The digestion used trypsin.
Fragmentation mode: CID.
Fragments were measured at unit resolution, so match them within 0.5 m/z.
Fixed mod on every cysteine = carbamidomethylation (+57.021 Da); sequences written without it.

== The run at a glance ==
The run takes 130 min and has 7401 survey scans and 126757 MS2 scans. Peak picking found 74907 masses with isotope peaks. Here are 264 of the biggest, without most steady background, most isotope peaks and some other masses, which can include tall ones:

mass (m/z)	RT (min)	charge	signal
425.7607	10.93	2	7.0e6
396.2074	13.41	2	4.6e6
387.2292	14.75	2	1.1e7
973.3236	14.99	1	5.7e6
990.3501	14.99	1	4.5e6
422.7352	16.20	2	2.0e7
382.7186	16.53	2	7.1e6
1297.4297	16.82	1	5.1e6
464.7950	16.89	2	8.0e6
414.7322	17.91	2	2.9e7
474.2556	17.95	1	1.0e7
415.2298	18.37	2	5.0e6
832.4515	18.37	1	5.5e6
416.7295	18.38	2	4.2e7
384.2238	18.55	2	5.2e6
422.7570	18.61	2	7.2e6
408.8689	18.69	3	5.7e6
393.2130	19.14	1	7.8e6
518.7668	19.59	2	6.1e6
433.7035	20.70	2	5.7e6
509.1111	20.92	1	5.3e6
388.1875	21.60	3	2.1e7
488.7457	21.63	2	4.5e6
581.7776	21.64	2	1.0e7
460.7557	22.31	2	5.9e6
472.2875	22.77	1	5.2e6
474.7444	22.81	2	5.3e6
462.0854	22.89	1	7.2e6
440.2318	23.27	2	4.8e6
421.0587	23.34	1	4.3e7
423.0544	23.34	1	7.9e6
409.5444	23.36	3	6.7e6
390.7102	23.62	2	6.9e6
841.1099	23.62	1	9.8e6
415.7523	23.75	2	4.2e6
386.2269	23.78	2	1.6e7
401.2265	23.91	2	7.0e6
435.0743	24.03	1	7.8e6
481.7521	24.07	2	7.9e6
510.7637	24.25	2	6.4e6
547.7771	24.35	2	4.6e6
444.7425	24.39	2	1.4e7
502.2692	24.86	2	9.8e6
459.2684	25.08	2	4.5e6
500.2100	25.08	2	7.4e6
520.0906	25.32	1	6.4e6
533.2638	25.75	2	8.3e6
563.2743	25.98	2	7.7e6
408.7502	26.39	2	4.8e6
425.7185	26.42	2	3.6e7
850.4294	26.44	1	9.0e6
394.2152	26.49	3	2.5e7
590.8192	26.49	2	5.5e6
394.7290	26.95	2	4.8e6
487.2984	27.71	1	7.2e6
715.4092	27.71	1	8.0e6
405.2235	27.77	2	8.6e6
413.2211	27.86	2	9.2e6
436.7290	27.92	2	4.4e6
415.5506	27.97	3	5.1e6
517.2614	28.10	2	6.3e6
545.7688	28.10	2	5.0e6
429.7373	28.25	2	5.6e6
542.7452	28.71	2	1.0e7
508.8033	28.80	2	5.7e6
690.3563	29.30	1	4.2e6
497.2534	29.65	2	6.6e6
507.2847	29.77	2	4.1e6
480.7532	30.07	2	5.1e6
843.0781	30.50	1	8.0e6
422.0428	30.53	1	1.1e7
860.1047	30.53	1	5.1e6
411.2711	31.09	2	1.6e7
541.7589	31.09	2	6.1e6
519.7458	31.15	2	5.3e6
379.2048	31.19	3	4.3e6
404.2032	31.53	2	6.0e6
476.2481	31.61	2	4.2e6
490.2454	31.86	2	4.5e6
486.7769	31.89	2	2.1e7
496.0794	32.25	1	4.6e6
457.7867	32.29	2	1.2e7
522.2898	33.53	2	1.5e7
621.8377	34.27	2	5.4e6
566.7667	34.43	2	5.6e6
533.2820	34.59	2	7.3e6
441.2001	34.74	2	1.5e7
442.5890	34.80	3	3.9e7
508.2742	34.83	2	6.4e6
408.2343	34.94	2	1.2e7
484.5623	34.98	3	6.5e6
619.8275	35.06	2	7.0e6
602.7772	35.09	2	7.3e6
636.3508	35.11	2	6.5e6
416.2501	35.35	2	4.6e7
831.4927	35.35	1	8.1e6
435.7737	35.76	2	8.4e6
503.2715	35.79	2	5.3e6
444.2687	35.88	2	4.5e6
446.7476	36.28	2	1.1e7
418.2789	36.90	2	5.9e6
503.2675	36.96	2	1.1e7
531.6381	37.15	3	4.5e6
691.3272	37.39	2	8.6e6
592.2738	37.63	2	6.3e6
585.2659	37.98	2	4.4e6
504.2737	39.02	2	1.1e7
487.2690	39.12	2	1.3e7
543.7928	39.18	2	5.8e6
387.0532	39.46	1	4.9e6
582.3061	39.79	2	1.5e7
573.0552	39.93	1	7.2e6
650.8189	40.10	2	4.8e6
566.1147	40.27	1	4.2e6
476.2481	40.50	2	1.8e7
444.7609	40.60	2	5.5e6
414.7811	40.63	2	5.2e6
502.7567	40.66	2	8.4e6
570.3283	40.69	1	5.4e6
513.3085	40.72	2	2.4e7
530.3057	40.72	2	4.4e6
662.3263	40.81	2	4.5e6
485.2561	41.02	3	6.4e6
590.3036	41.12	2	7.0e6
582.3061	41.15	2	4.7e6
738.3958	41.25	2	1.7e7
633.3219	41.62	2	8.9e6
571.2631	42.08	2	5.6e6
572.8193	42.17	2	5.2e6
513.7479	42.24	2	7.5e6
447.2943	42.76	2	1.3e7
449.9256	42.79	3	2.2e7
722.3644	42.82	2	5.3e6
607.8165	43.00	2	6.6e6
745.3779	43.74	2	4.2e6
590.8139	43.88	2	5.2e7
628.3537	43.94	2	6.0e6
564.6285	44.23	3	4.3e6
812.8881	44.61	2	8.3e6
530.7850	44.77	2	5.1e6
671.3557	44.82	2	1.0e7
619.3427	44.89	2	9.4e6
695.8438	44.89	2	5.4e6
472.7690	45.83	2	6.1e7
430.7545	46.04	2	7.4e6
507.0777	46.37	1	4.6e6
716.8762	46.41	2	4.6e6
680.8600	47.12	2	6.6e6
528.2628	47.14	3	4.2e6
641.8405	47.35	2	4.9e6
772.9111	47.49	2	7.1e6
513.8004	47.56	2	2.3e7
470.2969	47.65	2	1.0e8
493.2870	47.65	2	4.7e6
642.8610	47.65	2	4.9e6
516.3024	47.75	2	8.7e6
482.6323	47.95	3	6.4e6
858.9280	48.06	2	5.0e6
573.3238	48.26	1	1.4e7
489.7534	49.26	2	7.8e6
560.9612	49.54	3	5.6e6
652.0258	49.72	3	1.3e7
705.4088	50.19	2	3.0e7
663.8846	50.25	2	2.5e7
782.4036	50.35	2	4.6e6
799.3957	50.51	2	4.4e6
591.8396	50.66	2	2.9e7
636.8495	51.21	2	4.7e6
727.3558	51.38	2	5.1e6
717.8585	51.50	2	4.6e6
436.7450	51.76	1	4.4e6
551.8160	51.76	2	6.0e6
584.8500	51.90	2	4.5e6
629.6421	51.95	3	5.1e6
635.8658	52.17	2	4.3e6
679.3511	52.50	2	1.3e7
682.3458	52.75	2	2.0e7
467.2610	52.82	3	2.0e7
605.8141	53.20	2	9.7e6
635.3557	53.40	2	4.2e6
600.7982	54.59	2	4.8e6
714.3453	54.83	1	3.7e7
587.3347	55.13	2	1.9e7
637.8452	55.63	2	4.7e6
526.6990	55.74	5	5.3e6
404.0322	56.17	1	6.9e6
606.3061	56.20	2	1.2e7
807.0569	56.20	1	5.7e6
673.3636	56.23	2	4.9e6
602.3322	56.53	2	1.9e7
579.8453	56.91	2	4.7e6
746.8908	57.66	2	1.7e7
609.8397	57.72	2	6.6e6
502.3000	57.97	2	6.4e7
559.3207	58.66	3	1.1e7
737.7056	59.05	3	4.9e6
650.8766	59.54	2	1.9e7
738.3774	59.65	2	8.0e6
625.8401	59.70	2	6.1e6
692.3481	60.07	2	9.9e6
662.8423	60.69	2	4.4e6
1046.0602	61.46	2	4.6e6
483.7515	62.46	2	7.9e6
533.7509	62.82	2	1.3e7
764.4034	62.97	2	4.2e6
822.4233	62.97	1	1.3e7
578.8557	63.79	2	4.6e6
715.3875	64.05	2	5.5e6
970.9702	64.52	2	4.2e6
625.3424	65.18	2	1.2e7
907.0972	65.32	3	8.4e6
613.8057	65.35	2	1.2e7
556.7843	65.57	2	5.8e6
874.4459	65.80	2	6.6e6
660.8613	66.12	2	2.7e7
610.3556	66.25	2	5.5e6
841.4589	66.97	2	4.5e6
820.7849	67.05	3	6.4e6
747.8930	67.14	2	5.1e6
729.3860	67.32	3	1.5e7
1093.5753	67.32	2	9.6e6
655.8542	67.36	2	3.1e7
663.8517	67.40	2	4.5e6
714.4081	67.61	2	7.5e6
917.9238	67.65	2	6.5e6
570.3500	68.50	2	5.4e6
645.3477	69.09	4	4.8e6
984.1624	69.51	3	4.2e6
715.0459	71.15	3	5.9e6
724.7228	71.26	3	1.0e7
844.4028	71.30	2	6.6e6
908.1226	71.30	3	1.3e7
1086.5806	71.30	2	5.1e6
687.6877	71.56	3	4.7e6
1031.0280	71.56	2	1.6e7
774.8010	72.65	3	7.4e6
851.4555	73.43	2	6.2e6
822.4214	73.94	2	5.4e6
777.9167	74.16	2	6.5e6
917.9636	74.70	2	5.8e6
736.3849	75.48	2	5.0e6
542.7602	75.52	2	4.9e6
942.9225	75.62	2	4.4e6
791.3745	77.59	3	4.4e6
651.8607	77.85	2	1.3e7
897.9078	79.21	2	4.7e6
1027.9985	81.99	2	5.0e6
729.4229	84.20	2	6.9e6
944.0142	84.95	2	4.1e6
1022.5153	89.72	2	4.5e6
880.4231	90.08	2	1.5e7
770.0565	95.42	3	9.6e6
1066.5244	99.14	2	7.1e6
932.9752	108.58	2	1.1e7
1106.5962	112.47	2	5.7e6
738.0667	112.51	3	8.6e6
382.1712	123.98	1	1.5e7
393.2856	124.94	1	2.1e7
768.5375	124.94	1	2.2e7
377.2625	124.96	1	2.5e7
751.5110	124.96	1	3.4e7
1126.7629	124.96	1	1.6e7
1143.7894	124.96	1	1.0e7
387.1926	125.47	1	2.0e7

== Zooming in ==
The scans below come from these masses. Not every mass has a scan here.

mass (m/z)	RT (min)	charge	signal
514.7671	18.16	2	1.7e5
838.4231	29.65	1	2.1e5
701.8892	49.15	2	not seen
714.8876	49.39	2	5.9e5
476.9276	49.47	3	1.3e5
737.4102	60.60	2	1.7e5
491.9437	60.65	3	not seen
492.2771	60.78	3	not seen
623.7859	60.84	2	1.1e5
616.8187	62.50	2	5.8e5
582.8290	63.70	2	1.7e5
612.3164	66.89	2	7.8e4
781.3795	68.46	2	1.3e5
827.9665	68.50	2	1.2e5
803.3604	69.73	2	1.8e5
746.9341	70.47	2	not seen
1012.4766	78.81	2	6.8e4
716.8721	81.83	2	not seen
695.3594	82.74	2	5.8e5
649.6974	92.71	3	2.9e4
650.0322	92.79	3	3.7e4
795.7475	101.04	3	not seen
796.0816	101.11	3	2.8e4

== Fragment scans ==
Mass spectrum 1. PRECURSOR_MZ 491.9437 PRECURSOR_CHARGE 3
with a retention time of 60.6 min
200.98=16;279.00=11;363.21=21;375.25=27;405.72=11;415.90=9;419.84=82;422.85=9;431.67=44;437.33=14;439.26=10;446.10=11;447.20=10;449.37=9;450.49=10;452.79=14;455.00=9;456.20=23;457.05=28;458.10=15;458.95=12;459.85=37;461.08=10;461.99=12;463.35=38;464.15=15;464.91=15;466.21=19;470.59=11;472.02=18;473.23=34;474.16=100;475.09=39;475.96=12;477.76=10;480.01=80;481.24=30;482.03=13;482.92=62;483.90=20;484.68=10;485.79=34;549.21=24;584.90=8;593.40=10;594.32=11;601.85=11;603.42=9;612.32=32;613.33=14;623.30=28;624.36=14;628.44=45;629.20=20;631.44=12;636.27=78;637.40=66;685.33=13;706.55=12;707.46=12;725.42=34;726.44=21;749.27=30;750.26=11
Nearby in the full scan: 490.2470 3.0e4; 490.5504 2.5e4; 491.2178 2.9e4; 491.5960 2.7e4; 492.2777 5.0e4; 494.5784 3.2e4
Fragment assignments:
549.21,y5+
636.27,y6+
749.27,y7+
375.25,y7++
431.67,y8++
612.32,b6+
725.42,b7+
363.21,b7++
419.84,b8++
463.35,b9++
594.32,b6-H2O+
613.33,b6+ isotope
750.26,y7+ isotope
Candidates, best first:
  TVLQGILLSSEGEK (prob. 90%)

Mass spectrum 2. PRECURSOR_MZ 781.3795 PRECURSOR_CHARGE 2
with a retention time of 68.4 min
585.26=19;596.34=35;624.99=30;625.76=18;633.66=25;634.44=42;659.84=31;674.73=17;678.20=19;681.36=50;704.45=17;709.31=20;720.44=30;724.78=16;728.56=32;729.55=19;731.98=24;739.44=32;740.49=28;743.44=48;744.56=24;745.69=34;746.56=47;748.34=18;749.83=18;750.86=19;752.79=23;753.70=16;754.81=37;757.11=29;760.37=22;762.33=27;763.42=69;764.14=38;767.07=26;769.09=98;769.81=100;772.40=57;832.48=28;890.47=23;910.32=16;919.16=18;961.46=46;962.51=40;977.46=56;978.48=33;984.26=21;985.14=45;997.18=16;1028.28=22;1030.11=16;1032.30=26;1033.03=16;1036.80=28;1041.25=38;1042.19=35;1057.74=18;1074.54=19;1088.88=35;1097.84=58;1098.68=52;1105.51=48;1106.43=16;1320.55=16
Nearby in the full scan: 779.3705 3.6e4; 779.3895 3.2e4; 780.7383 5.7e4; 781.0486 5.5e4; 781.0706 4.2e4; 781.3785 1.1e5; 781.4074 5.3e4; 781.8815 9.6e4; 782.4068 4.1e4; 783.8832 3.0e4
Fragment assignments:
596.34,y5+
743.44,y6+
890.47,y7+
977.46,y8+
1105.51,y9+
585.26,b5+
772.40,parent-H2O++
744.56,y6+ isotope
978.48,y8+ isotope
1106.43,y9+ isotope
Candidates, best first:
  LEDVQSFFTQYGK (prob. 90%)

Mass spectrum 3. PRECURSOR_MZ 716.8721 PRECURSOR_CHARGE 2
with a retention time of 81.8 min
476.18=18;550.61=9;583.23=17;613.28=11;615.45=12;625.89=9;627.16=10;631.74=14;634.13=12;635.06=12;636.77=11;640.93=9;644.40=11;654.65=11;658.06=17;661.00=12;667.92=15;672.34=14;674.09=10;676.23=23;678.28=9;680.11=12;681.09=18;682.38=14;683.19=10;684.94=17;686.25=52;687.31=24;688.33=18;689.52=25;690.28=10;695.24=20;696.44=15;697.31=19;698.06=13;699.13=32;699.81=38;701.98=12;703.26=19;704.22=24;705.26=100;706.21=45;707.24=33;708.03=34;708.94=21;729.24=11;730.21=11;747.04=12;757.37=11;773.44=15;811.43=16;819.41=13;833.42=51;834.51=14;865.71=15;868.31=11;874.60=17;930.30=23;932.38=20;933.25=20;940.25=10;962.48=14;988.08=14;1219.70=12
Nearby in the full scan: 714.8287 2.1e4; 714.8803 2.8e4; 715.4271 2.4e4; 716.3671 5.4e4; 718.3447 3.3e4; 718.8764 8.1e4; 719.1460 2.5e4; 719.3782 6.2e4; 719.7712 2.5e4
Fragment assignments:
476.18,y4+
686.25,y6+
833.42,y7+
962.48,y8+
583.23,b5-NH3+
729.24,b6-H2O+
708.03,parent-H2O++
687.31,y6+ isotope
834.51,y7+ isotope
Candidates, best first:
  WGNIEFPLPFGR (prob. 40%)
  WGNLEFPLPFGR (prob. 40%)

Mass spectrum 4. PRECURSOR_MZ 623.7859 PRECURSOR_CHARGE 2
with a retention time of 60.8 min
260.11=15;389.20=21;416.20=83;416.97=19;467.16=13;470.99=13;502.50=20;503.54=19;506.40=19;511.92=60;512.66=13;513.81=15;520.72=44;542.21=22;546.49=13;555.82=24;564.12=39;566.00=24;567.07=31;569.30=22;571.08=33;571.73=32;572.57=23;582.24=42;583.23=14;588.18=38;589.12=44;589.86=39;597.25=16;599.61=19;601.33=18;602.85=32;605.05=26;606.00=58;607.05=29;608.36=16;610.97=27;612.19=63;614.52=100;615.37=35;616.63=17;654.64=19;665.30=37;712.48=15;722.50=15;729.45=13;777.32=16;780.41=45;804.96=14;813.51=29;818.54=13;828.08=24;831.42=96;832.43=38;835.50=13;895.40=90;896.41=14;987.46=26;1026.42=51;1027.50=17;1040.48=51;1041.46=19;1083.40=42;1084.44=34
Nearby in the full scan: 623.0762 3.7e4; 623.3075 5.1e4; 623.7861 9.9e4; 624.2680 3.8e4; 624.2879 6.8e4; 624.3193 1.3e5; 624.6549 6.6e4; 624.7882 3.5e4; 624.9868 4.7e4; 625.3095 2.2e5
Fragment assignments:
260.11,y2+
389.20,y3+
665.30,y5+
780.41,y6+
895.40,y7+
1026.42,y8+
513.81,y8++
1083.40,y9+
542.21,y9++
467.16,b4+
582.24,b5+
987.46,b8+
564.12,b5-H2O+
614.52,parent-H2O++
583.23,b5+ isotope
896.41,y7+ isotope
1027.50,y8+ isotope
1084.44,y9+ isotope
Candidates, best first:
  YGMDDYLEIK (prob. 99%)

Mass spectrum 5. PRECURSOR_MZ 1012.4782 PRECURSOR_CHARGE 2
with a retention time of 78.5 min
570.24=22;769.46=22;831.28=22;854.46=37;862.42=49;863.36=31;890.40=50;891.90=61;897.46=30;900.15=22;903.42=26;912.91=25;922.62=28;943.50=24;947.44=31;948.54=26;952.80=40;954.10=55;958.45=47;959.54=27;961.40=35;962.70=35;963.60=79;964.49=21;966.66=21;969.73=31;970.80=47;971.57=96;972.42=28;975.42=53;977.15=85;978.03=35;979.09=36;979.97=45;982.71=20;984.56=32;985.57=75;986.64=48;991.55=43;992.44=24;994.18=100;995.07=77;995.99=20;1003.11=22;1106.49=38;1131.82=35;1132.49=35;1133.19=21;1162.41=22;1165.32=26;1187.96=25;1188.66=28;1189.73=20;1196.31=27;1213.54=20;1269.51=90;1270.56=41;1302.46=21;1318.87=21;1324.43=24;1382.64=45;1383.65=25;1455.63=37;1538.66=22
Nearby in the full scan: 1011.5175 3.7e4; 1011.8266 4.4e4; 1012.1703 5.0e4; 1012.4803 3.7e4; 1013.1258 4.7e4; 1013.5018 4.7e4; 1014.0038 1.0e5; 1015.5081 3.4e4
Fragment assignments:
862.42,y8+
1106.49,y10+
1269.51,y11+
1382.64,y12+
1162.41,b10+
863.36,y8+ isotope
1270.56,y11+ isotope
1383.65,y12+ isotope
Candidates, best first:
  ENGIEVLYEDPVEAFDGK (prob. 90%)

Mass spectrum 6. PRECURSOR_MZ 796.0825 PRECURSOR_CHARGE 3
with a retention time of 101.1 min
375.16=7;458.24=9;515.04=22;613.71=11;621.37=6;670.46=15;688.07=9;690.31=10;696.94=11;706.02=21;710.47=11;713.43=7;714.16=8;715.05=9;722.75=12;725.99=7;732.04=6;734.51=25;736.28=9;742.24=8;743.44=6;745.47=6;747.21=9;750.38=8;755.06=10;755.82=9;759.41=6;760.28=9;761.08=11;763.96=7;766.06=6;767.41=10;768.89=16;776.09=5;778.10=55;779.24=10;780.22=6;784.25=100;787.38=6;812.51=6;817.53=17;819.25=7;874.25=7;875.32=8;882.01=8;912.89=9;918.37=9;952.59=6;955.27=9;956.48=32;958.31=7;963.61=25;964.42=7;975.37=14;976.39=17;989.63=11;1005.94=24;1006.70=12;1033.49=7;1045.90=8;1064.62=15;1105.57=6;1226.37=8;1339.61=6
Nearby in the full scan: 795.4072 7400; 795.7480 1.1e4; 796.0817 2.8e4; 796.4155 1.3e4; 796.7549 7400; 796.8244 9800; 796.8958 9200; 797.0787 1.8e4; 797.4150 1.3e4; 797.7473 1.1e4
Fragment assignments:
375.16,y3+
690.31,y5+
819.25,y6+
918.37,y7+
975.37,y8+
963.61,y18++
1064.62,y20++
613.71,b13++
1339.61,b14+
670.46,b14++
706.02,b15++
734.51,b16++
784.25,b17++
912.89,b19++
1005.94,b20++
696.94,b15-H2O++
Candidates, best first:
  SGITTPSAVAELVIAGVEEWNNK at M+1 (prob. 90%)

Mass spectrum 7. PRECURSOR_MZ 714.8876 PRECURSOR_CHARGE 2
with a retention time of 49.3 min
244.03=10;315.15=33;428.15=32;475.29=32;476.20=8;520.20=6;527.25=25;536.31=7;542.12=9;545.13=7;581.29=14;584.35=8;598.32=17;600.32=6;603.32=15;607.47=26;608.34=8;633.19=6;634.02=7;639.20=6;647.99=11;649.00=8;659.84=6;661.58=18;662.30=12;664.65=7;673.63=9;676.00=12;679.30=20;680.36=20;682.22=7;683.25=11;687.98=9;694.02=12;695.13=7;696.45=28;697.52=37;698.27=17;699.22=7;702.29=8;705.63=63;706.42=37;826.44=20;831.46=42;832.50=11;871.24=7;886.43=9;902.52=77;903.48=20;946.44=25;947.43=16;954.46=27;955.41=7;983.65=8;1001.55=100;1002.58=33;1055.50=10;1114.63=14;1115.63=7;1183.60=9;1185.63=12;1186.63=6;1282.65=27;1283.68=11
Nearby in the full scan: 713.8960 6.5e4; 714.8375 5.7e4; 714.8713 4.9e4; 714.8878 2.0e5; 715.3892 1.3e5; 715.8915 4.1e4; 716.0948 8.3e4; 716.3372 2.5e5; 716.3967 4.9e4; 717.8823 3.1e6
Fragment assignments:
475.29,y4+
603.32,y5+
831.46,y7+
902.52,y8+
1001.55,y9+
1114.63,y10+
1185.63,y11+
244.03,b2+
315.15,b3+
428.15,b4+
527.25,b5+
598.32,b6+
826.44,b8+
954.46,b9+
1055.50,b10+
1183.60,b11+
1282.65,b12+
584.35,y11-H2O++
581.29,b6-NH3+
705.63,parent-H2O++
476.20,y4+ isotope
832.50,y7+ isotope
903.48,y8+ isotope
955.41,b9+ isotope
1002.58,y9+ isotope
1115.63,y10+ isotope
1186.63,y11+ isotope
1283.68,b12+ isotope
Candidates, best first:
  NEAIVADLQTQVK (prob. 99%)

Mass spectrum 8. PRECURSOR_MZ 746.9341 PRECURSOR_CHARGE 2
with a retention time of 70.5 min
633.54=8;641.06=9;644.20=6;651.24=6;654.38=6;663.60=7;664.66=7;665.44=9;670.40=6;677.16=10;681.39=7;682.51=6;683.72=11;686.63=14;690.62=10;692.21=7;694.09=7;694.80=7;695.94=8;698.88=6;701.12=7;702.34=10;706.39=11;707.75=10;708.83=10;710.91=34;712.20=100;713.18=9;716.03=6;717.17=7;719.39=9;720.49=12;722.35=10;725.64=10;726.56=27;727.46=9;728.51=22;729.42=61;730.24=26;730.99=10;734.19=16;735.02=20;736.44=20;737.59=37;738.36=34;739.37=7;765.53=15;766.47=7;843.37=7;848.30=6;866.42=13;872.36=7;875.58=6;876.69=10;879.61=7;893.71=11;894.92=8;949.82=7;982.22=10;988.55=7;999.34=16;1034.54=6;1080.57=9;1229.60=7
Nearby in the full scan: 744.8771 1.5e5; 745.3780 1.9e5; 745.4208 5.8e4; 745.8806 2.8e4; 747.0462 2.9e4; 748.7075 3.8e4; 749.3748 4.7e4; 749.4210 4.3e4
Fragment assignments:
765.53,y7+
866.42,y8+
1080.57,y10+
641.06,y12++
728.51,b7+
690.62,y13++ or y6-H2O+
737.59,parent-H2O++
766.47,y7+ isotope
Candidates, best first:
  LVTVDVTGTLLAYK (prob. 99%)

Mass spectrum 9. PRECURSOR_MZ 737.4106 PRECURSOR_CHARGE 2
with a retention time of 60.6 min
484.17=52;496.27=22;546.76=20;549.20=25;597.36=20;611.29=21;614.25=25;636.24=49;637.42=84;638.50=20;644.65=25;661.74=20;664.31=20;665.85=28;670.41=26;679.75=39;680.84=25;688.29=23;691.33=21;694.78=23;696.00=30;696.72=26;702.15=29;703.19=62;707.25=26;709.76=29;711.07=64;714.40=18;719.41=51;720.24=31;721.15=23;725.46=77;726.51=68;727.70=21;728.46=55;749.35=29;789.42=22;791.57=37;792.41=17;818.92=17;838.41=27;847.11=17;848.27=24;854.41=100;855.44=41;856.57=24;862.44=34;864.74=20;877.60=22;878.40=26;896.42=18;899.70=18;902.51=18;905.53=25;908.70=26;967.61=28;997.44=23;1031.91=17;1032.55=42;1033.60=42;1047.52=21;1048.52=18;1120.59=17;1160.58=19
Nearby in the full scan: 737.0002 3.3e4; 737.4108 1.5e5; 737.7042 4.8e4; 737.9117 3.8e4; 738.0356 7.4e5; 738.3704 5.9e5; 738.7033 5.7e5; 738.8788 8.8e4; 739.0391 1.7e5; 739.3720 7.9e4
The same neutral mass as scan 1, in a different charge state and at about the same time. Recurring here: scan 1's b7+, y5+, y6+ and y7+.
Fragment assignments:
549.20,y5+
636.24,y6+
749.35,y7+
862.44,y8+
1032.55,y10+
1160.58,y11+
637.42,y12++
725.46,b7+
728.46,parent-H2O++
Candidates, best first:
  TVLQGILLSSEGEK (prob. 99%)

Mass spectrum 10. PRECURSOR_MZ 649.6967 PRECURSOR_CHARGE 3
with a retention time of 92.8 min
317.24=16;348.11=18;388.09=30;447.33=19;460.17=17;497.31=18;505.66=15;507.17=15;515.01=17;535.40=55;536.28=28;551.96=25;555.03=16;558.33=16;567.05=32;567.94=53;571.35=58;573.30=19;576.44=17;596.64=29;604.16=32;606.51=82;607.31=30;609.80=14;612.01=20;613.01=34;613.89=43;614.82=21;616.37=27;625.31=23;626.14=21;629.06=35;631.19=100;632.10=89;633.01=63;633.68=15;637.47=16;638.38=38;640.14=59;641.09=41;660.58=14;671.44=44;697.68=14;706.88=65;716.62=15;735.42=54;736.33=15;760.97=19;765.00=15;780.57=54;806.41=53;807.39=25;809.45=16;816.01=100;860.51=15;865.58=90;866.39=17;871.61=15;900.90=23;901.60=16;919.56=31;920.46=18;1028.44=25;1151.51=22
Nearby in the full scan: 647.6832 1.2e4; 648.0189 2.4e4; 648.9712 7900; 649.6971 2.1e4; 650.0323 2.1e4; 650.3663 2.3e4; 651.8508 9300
Fragment assignments:
317.24,y3+
388.09,y4+
535.40,y5+
606.51,y6+
735.42,y7+
806.41,y8+
919.56,y9+
604.16,y12++
860.51,y17++
1028.44,b11+
515.01,b11++
571.35,b12++
671.44,b14++
706.88,b15++
780.57,b16++
816.01,b17++
865.58,b18++
900.90,b19++
607.31,y6+ isotope
736.33,y7+ isotope
807.39,y8+ isotope
920.46,y9+ isotope
Candidates, best first:
  IGGTVLEATSVLAEAFAVAK (prob. 90%)

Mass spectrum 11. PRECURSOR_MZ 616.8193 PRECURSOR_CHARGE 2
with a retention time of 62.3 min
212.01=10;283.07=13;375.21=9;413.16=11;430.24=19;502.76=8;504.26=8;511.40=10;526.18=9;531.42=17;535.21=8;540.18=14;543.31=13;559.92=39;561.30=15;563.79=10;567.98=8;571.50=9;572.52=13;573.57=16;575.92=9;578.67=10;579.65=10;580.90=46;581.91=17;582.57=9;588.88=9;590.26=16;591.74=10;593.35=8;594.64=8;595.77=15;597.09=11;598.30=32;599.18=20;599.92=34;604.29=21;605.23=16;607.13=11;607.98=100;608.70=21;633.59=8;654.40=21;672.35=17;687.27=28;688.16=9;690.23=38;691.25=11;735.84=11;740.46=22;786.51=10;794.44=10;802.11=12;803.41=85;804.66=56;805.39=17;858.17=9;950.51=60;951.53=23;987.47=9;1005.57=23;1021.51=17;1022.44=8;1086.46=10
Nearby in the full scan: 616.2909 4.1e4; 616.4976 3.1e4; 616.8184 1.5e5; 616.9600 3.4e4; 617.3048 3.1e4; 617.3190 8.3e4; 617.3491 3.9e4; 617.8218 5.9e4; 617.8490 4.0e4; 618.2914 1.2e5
Fragment assignments:
375.21,y3+
561.30,y4+
690.23,y5+
803.41,y6+
950.51,y7+
1021.51,y8+
511.40,y8++
559.92,y9++
212.01,b2+
283.07,b3+
430.24,b4+
543.31,b5+
672.35,b6+
987.47,b8+
1086.46,b9+
413.16,b4-NH3+
526.18,b5-NH3+
654.40,b6-H2O+
607.98,parent-H2O++
691.25,y5+ isotope
951.53,y7+ isotope
1022.44,y8+ isotope
Candidates, best first:
  NPAFLEWEVK (prob. 99%)

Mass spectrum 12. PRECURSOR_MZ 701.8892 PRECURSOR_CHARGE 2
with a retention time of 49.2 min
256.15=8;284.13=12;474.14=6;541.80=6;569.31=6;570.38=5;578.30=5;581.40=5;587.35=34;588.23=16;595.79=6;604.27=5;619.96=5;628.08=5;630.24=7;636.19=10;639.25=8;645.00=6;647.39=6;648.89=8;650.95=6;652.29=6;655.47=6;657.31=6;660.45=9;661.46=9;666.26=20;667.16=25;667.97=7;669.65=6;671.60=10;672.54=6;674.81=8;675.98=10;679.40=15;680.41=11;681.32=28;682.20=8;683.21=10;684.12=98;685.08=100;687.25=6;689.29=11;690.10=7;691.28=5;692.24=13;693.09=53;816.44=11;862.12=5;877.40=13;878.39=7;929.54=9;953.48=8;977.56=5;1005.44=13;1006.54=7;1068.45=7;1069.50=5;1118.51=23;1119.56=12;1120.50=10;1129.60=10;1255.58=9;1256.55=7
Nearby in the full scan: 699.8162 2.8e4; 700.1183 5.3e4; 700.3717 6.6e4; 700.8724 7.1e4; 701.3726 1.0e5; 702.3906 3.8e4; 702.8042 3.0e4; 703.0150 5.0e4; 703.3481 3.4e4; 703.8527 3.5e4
Fragment assignments:
929.54,y8+
1129.60,y10+
474.14,b4+
256.15,b2-H2O+
587.35,y5+ or b5+
816.44,y7+ or b7+
693.09,parent-H2O++
Candidates, best first:
  CISLIQTQQLAK (prob. 45%)

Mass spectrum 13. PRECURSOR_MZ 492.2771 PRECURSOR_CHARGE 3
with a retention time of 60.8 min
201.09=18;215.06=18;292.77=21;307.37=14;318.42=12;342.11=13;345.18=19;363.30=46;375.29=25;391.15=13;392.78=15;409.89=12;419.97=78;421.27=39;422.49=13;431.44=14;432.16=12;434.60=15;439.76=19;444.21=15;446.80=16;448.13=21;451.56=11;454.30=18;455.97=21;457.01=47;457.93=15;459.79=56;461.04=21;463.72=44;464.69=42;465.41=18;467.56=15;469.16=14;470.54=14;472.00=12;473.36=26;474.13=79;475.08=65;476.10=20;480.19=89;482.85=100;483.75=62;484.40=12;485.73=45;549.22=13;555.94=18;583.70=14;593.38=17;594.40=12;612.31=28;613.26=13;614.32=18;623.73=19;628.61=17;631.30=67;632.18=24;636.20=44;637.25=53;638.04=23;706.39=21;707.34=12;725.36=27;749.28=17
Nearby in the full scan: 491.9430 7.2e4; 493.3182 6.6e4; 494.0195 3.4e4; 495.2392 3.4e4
Fragment assignments:
549.22,y5+
636.20,y6+
749.28,y7+
375.29,y7++
637.25,y12++
201.09,b2+
612.31,b6+
725.36,b7+
363.30,b7++
419.97,b8++
463.72,b9++
613.26,b6+ isotope
Candidates, best first:
  TVLQGILLSSEGEK at M+1 (prob. 75%)

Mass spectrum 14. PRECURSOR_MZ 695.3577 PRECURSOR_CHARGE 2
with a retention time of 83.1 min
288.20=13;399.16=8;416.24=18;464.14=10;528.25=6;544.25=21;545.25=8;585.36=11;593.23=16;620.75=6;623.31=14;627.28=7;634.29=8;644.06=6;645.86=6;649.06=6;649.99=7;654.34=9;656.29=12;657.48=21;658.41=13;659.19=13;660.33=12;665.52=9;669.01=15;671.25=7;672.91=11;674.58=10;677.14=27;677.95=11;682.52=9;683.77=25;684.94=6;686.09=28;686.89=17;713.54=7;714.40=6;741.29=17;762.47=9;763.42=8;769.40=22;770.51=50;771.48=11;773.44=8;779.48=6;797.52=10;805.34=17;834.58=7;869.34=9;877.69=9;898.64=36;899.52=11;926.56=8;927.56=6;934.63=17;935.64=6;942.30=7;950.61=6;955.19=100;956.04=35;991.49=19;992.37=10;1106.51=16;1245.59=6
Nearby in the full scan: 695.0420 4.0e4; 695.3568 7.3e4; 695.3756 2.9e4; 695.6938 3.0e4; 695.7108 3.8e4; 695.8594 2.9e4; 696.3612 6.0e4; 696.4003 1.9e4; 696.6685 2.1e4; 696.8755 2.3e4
Fragment assignments:
464.14,y4+
593.23,y5+
805.34,y7+
991.49,y8+
1106.51,y9+
399.16,b4+
585.36,b5+
797.52,b7+
926.56,b8+
779.48,b7-H2O+
992.37,y8+ isotope
Candidates, best first:
  LGIDWLVEEMGK (prob. 90%)

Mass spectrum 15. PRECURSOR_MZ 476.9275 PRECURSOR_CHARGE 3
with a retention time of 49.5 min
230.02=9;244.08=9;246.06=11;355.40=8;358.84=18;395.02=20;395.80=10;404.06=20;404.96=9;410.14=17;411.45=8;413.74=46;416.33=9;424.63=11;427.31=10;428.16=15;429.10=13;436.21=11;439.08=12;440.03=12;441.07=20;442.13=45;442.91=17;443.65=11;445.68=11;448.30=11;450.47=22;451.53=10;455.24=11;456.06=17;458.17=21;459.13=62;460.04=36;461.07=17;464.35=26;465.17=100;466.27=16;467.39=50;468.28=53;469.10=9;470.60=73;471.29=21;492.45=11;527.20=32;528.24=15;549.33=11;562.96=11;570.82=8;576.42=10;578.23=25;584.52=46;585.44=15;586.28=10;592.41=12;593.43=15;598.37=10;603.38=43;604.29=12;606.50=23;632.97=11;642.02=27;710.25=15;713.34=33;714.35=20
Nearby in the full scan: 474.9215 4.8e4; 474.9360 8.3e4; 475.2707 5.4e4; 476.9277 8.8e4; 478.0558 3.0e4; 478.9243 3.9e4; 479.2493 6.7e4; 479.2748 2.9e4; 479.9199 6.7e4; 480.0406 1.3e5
The same neutral mass as scan 7, at another charge and at about the same time. Recurring here: that scan's b2+, b4+, b5+, b6+ and y5+.
Fragment assignments:
246.06,y2+
603.38,y5+
358.84,y6++
416.33,y7++
593.43,y11++
244.08,b2+
428.16,b4+
527.20,b5+
598.37,b6+
713.34,b7+
413.74,b8++
592.41,b11++
642.02,b12++
604.29,y5+ isotope
714.35,b7+ isotope
Candidates, best first:
  NEAIVADLQTQVK (prob. 99%)

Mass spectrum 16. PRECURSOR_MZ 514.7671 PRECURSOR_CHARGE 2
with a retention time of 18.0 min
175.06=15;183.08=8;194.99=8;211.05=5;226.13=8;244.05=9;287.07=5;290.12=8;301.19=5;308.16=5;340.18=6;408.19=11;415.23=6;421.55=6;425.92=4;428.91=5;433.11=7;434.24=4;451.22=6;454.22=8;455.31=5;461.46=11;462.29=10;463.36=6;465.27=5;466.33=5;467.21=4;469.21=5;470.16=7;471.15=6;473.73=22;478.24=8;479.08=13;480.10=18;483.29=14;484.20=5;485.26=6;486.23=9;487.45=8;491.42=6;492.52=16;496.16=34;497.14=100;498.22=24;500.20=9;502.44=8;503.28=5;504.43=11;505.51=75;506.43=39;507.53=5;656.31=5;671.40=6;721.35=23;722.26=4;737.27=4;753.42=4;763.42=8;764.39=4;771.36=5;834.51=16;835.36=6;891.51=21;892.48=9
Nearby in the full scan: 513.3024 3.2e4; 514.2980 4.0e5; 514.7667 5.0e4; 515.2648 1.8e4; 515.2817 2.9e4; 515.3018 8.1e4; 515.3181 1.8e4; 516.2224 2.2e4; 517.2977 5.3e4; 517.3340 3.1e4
Fragment assignments:
175.06,y1+
721.35,y6+
834.51,y7+
891.51,y8+
194.99,b2+
308.16,b3+
656.31,b6+
753.42,b7+
483.29,y4-H2O+
290.12,b3-H2O+
505.51,parent-H2O++
722.26,y6+ isotope
835.36,y7+ isotope
892.48,y8+ isotope
Candidates, best first:
  HGIGYQPTR (prob. 99%)

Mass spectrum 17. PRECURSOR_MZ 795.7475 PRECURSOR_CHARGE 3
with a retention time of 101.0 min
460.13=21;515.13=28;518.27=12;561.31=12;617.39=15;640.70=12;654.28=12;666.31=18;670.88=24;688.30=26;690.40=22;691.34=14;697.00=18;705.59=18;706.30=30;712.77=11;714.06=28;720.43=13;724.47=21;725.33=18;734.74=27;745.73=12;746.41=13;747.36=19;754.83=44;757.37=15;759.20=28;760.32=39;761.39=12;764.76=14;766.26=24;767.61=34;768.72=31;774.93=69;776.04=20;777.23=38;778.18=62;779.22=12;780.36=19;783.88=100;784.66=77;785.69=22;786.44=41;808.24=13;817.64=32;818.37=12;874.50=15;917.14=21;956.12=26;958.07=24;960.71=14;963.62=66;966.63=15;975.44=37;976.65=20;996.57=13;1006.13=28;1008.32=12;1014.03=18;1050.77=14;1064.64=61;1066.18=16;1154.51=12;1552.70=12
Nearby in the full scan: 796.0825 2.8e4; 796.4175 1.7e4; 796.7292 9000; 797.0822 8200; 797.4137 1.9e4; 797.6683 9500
Fragment assignments:
561.31,y4+
690.40,y5+
975.44,y8+
786.44,y14++
963.62,y18++
1014.03,y19++
1064.64,y20++
460.13,b5+
706.30,b15++
734.74,b16++
783.88,b17++
1006.13,b20++
697.00,b15-H2O++
774.93,b17-H2O++
Candidates, best first:
  SGITTPSAVAELVIAGVEEWNNK (prob. 90%)

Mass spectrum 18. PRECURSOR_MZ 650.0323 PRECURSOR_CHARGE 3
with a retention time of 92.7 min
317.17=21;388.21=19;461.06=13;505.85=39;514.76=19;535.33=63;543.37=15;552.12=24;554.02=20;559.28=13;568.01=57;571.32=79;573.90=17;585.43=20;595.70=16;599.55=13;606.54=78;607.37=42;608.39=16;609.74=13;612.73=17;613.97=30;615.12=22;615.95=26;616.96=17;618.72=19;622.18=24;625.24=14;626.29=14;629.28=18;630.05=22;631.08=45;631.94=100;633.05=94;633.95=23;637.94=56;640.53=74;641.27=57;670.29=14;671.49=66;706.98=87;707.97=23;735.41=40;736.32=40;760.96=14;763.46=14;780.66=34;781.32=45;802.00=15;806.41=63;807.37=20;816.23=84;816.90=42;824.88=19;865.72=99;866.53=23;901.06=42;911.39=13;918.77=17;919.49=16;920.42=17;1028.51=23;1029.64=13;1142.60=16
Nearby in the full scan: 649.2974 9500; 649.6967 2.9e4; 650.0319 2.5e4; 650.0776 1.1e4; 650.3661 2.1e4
Fragment assignments:
317.17,y3+
388.21,y4+
535.33,y5+
606.54,y6+
735.41,y7+
806.41,y8+
919.49,y9+
670.29,b7+
1028.51,b11+
514.76,b11++
571.32,b12++
671.49,b14++
706.98,b15++
780.66,b16++
816.23,b17++
865.72,b18++
901.06,b19++
505.85,b11-H2O++
807.37,y8+ isotope
1029.64,b11+ isotope
Candidates, best first:
  IGGTVLEATSVLAEAFAVAK at M+1 (prob. 90%)

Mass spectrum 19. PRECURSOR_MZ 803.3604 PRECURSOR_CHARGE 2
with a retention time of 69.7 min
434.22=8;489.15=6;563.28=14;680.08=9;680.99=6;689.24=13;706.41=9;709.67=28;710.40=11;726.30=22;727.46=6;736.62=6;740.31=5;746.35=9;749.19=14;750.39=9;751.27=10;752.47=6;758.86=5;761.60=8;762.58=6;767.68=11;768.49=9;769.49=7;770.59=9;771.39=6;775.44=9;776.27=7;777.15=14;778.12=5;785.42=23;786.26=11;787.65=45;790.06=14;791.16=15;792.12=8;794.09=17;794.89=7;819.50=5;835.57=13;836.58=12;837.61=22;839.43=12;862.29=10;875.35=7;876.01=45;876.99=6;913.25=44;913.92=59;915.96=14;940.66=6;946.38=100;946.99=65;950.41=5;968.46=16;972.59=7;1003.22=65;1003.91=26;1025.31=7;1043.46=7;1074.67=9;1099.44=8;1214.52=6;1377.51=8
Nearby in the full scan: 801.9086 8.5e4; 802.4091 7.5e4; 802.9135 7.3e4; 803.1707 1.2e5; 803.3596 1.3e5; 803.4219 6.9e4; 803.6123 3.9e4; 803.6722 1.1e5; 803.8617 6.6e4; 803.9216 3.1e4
Fragment assignments:
434.22,y3+
563.28,y4+
726.30,y5+
839.43,y6+
968.46,y7+
1099.44,y8+
1214.52,y9+
1377.51,y10+
689.24,y10++
1043.46,b8+
950.41,y7-H2O+
489.15,b4-H2O+
749.19,b6-H2O+
862.29,b7-H2O+
1025.31,b8-H2O+
727.46,y5+ isotope
750.39,b6-H2O+ isotope
Candidates, best first:
  EVYDMELYEWTK (prob. 99%)

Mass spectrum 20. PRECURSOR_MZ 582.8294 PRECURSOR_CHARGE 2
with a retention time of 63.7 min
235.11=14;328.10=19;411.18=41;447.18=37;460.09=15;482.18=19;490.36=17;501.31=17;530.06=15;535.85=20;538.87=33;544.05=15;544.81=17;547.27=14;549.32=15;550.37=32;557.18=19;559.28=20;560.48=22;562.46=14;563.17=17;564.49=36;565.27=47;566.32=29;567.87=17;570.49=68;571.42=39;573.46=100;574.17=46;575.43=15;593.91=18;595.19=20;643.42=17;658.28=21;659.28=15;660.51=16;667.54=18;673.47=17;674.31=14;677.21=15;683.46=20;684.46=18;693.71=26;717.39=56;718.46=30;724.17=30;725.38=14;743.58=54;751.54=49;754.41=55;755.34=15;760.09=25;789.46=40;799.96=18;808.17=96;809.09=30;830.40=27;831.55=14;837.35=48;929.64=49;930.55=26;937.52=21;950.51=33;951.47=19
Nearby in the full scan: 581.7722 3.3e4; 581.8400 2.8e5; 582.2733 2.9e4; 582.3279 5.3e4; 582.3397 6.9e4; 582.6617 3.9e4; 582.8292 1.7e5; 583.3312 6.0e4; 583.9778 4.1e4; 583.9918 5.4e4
Fragment assignments:
411.18,y3+
482.18,y4+
595.19,y5+
724.17,y6+
837.35,y7+
950.51,y8+
328.10,b3+
683.46,b6+
754.41,b7+
573.46,parent-H2O++
755.34,b7+ isotope
951.47,y8+ isotope
Candidates, best first:
  DVILELAYTK (prob. 99%)

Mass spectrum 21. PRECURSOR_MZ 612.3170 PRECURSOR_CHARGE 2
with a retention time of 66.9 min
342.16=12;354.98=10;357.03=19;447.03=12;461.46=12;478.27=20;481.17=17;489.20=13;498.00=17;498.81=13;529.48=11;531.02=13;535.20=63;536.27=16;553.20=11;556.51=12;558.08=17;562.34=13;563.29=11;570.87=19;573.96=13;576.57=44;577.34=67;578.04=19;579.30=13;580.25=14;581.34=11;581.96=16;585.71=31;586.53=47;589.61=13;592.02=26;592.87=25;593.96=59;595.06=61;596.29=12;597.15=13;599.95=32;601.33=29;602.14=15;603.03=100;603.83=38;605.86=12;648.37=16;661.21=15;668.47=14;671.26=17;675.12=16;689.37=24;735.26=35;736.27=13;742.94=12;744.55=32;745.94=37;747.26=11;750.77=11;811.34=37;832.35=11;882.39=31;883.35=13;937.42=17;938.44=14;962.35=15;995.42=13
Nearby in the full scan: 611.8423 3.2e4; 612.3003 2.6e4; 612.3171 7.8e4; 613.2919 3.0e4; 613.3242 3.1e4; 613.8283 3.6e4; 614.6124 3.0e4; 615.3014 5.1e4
Fragment assignments:
478.27,y4+
535.20,y5+
648.37,y6+
735.26,y7+
882.39,y8+
995.42,y9+
342.16,b3+
489.20,b4+
689.37,b6+
962.35,b9+
671.26,b6-H2O+
603.03,parent-H2O++
536.27,y5+ isotope
736.27,y7+ isotope
883.35,y8+ isotope
Candidates, best first:
  LDIFSLGDTSR (prob. 99%)

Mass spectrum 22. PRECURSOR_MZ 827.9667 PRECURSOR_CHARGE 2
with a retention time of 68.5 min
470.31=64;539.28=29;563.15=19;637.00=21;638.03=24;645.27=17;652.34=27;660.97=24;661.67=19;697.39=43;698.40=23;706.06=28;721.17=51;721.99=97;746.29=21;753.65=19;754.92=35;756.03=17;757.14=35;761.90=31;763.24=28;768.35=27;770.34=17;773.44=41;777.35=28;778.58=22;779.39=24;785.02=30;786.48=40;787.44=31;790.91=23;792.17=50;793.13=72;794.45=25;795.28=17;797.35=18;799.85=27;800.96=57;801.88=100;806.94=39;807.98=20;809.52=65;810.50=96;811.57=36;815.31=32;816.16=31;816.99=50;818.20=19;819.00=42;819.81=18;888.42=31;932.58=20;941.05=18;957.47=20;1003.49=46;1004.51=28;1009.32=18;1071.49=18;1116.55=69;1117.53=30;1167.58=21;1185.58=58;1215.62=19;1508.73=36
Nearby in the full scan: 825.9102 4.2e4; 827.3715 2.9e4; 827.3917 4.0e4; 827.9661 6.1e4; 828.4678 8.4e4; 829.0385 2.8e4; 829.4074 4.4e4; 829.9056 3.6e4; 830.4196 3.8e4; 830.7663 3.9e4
Fragment assignments:
470.31,y4+
773.44,y7+
888.42,y8+
1003.49,y9+
1116.55,y10+
1215.62,y11+
721.99,y13++
539.28,b5+
652.34,b6+
1185.58,b11+
1508.73,b14+
1167.58,b11-H2O+
819.00,parent-H2O++
1004.51,y9+ isotope
1117.53,y10+ isotope
Candidates, best first:
  LVVQVLDDSTDPLIK (prob. 99%)

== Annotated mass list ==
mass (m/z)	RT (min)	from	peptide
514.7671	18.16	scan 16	HGIGYQPTR
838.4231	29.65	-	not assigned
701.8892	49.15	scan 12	CISLIQTQQLAK (only a guess)
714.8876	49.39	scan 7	NEAIVADLQTQVK
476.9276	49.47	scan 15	NEAIVADLQTQVK
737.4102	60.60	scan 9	TVLQGILLSSEGEK
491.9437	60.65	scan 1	TVLQGILLSSEGEK
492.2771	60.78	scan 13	TVLQGILLSSEGEK at M+1 (uncertain)
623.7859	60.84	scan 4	YGMDDYLEIK
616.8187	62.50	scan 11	NPAFLEWEVK
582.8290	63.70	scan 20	DVILELAYTK
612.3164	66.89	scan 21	LDIFSLGDTSR
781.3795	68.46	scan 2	LEDVQSFFTQYGK
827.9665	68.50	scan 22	LVVQVLDDSTDPLIK
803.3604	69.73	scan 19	EVYDMELYEWTK
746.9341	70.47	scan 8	LVTVDVTGTLLAYK
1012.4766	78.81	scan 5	ENGIEVLYEDPVEAFDGK
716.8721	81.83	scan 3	WGNIEFPLPFGR (only a guess)
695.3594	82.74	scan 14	LGIDWLVEEMGK
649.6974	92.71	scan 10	IGGTVLEATSVLAEAFAVAK
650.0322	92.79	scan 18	IGGTVLEATSVLAEAFAVAK at M+1
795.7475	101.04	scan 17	SGITTPSAVAELVIAGVEEWNNK
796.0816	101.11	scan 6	SGITTPSAVAELVIAGVEEWNNK at M+1